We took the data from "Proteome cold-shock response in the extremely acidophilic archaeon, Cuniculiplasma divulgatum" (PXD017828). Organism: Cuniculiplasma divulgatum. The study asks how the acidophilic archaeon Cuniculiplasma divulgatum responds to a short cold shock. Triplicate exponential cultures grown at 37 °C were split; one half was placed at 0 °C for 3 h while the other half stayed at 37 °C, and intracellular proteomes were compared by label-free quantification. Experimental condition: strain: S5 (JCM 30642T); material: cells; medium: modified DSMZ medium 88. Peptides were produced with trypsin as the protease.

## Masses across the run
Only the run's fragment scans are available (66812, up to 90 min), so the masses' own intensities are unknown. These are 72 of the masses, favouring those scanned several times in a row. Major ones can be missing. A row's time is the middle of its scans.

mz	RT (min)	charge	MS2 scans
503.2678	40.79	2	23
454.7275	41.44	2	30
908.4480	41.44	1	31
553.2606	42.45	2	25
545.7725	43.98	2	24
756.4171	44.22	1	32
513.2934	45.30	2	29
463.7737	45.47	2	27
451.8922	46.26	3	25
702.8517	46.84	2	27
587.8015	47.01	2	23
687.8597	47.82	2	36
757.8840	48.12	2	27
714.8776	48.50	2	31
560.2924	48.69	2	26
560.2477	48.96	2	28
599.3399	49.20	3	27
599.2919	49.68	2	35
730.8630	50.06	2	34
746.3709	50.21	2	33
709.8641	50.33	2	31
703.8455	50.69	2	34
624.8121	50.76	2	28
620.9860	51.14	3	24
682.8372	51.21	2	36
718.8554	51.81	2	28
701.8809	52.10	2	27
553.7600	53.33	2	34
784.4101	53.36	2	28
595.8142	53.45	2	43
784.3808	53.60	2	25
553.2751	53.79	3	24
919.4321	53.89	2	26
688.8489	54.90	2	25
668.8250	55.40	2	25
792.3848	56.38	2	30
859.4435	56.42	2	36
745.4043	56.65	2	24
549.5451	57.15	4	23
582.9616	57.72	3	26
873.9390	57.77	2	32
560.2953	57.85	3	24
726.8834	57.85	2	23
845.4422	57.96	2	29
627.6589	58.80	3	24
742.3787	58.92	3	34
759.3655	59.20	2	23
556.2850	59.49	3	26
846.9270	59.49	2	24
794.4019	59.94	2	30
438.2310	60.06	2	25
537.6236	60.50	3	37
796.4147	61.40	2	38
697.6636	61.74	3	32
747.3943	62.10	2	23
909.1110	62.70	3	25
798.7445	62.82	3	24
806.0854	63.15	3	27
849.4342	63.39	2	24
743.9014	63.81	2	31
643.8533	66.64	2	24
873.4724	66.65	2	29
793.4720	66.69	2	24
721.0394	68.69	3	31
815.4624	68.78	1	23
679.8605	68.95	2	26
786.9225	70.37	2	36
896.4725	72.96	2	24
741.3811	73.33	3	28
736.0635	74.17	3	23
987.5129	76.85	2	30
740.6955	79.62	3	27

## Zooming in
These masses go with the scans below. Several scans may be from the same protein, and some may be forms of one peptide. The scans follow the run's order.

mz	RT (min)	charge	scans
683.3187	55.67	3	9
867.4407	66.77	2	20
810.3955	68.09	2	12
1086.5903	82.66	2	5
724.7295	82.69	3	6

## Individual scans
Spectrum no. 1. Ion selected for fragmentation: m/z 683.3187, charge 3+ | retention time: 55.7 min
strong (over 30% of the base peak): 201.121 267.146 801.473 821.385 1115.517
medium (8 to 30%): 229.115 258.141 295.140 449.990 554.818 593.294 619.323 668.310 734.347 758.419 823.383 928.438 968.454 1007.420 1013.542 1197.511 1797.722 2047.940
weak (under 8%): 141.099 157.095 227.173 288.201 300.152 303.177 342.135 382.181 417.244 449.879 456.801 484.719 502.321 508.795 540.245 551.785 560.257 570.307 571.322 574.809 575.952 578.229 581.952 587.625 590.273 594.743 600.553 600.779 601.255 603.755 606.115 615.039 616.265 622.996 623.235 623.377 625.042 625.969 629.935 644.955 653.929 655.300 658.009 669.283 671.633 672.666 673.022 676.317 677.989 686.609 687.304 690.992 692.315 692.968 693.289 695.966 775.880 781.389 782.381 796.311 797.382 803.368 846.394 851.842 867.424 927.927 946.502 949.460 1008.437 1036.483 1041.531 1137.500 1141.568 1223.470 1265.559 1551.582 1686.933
Best hit: NDLHSTIFIPNYDDGNGR [0.90]
Source protein: Methionine aminopeptidase (map, A0A1N5SF88)
Fragment ions: 668.310: b6, 775.880: y14-H2O 2+, 781.389: b7, 796.311: y7, 823.383: b14 2+, 928.438: b8, 1007.420: y9, 1013.542: a9, 1041.531: b9, 2047.940: parent

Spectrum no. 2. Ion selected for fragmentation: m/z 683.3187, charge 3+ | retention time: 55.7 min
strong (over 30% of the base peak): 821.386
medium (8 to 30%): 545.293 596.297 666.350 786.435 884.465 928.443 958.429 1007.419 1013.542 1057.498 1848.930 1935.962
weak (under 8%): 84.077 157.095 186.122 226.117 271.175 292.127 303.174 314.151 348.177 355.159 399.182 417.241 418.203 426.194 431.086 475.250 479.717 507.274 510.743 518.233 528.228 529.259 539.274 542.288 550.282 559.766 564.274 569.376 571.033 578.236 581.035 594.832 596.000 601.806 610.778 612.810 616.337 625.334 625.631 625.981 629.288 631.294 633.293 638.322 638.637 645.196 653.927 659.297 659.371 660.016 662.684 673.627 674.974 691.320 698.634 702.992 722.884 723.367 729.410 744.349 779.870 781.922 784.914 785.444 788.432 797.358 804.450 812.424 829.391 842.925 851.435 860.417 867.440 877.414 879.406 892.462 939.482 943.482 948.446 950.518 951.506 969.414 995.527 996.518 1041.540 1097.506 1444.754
Same precursor as scan 1 and at about the same time. Shared peaks include scan 1's b8, b9 and y9.
Best hit: NDLHSTIFIPNYDDGNGR [0.60]
Source protein: Methionine aminopeptidase (map, A0A1N5SF88), if the peptide is right
Fragment ions: 518.233: y5, 928.443: b8, 1007.419: y9, 1013.542: a9, 1041.540: b9

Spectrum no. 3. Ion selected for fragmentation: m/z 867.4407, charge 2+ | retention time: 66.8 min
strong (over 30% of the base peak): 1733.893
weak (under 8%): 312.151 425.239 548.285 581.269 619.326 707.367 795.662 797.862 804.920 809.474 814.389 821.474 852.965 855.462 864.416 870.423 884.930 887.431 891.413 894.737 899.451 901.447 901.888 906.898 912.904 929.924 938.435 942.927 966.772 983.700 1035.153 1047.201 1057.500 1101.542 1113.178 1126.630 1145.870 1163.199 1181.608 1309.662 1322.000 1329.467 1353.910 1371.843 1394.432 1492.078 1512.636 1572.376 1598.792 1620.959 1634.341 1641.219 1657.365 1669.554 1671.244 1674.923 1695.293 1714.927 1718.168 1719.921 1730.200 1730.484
Best hit: DPVIQNFSTLPFAER [0.90]
Source protein: Methionine aminopeptidase (map, A0A1N5SF88)
Fragment ions: 312.151: b3, 425.239: b4, 619.326: y5, 901.447: b8, 1181.608: y10, 1309.662: y11, 1733.893: parent

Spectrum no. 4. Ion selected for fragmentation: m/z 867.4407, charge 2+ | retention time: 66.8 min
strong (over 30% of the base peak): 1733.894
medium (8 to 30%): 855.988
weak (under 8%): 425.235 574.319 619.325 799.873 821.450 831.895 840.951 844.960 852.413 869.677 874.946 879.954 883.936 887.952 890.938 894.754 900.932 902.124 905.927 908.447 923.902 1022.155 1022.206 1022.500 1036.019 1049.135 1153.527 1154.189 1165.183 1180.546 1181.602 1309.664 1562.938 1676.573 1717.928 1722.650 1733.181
Same precursor as scan 3 and at about the same time. Recurring here: scan 3's b4, y5, y10 and y11.
Best hit: DPVIQNFSTLPFAER [0.60]
Source protein: Methionine aminopeptidase (map, A0A1N5SF88), if the peptide is right
Fragment ions: 425.235: b4, 619.325: y5, 1181.602: y10, 1309.664: y11, 1733.894: parent

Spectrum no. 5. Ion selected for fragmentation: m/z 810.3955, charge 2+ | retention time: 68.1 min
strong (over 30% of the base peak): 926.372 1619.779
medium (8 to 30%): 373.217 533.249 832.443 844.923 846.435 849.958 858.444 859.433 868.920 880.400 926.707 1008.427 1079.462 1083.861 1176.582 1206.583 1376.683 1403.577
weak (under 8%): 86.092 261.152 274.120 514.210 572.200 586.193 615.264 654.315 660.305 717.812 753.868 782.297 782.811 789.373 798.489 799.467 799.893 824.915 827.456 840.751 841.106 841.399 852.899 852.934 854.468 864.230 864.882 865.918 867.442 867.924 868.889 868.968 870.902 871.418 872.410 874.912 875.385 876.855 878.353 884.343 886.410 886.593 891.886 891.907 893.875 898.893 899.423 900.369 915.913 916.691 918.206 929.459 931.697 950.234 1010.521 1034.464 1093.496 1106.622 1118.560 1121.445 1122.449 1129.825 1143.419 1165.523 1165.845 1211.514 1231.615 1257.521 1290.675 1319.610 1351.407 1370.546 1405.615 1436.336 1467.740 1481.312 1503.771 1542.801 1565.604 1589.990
Best hit: no confident match

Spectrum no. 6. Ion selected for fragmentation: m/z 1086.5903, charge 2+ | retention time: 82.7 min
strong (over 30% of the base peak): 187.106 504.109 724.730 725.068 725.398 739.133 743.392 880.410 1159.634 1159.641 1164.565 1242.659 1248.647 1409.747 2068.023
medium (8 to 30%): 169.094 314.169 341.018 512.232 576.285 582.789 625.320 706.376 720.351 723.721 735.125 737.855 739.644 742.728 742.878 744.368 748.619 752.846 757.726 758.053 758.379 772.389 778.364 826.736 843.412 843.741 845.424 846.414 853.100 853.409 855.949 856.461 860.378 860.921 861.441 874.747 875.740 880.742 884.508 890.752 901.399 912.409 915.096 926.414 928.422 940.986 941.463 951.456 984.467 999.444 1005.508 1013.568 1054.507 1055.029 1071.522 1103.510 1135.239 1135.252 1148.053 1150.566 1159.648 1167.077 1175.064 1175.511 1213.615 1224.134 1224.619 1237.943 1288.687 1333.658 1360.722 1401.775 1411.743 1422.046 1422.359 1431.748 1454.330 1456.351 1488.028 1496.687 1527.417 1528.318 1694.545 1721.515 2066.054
Best hit: ALEVASSLIEPGALFLDVAEK [0.60]
Source protein: Methionine aminopeptidase (map, A0A1N5SF88), if the peptide is right
Fragment ions: 314.169: b3, 884.508: b9, 1013.568: b10, 1159.634: y11, 1288.687: y12, 1401.775: y13

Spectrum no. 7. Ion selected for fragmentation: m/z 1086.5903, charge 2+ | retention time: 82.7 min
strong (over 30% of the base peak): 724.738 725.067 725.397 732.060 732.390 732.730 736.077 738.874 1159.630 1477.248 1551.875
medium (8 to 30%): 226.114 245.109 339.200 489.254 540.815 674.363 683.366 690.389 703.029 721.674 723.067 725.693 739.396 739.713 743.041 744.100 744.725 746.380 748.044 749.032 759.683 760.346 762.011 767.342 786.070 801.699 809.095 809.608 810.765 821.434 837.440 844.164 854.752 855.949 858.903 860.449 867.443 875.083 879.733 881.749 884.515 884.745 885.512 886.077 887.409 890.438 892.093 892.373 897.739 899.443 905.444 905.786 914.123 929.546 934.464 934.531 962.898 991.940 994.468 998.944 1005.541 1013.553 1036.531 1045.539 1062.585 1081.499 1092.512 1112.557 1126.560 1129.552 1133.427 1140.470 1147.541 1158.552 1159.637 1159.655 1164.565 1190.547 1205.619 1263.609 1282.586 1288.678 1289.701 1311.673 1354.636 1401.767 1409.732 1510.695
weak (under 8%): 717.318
Best hit: ALEVASSLIEPGALFLDVAEK [0.90]
Source protein: Methionine aminopeptidase (map, A0A1N5SF88)
Fragment ions: 821.434: y7, 884.515: b9, 885.512: b9 M+1, 934.531: y8, 1013.553: b10, 1062.585: y10, 1159.637: y11, 1288.678: y12, 1401.767: y13

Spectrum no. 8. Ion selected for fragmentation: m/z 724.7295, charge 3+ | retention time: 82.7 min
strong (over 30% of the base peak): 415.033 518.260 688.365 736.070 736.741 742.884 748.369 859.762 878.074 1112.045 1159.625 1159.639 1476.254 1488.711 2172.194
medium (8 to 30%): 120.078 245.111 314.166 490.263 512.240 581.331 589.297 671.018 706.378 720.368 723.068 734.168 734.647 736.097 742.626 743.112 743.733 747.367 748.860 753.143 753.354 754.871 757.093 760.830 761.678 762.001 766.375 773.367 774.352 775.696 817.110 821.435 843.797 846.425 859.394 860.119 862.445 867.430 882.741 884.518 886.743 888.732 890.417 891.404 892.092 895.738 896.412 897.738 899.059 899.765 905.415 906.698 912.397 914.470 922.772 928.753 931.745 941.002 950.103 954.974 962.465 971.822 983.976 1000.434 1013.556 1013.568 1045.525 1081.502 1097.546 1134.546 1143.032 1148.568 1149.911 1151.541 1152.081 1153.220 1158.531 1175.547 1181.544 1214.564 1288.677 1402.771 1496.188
The same neutral mass as scan 7, in a different charge state and at about the same time. Shared peaks include scan 7's b9, b10, y7, y11 and y12.
Best hit: ALEVASSLIEPGALFLDVAEK [0.60]
Source protein: Methionine aminopeptidase (map, A0A1N5SF88), if the peptide is right
Fragment ions: 120.078: imm(F), 314.166: b3, 821.435: y7, 884.518: b9, 1013.556: b10, 1159.639: y11, 1288.677: y12, 2172.194: parent

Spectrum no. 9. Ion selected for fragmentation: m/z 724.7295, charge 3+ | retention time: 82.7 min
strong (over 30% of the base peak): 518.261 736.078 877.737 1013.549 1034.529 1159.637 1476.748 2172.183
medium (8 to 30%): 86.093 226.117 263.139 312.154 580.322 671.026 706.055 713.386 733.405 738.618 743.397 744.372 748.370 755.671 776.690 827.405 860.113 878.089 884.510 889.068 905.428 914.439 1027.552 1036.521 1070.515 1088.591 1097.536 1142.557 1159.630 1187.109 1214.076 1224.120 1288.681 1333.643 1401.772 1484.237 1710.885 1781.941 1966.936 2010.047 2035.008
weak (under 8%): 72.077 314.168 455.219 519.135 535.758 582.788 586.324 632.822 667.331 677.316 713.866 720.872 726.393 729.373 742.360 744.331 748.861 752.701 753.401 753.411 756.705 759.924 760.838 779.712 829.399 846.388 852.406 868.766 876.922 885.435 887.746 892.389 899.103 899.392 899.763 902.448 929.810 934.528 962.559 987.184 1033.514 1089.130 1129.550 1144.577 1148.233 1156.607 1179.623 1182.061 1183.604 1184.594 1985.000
Same neutral mass as scan 7, in a different charge state and at about the same time. Shared peaks include that scan's b9, b10, y8, y11, y12 and y13.
Best hit: ALEVASSLIEPGALFLDVAEK [0.90]
Source protein: Methionine aminopeptidase (map, A0A1N5SF88)
Fragment ions: 314.168: b3, 580.322: y11 2+, 753.411: b8-H2O, 884.510: b9, 934.528: y8, 1013.549: b10, 1159.637: y11, 1288.681: y12, 1401.772: y13, 2172.183: parent

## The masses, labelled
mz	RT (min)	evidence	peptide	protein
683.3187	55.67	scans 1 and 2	NDLHSTIFIPNYDDGNGR	map
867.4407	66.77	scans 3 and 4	DPVIQNFSTLPFAER	map
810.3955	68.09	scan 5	no label	-
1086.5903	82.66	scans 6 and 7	ALEVASSLIEPGALFLDVAEK	map
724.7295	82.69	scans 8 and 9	ALEVASSLIEPGALFLDVAEK	map

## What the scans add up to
- Scans 1, 3, 7 and 9: 3 peptides of Methionine aminopeptidase (map, A0A1N5SF88). These scans cover residues 19-39, 163-180 and 221-235 of its 290 residues. Scans 2, 4, 6 and 8 may belong here too.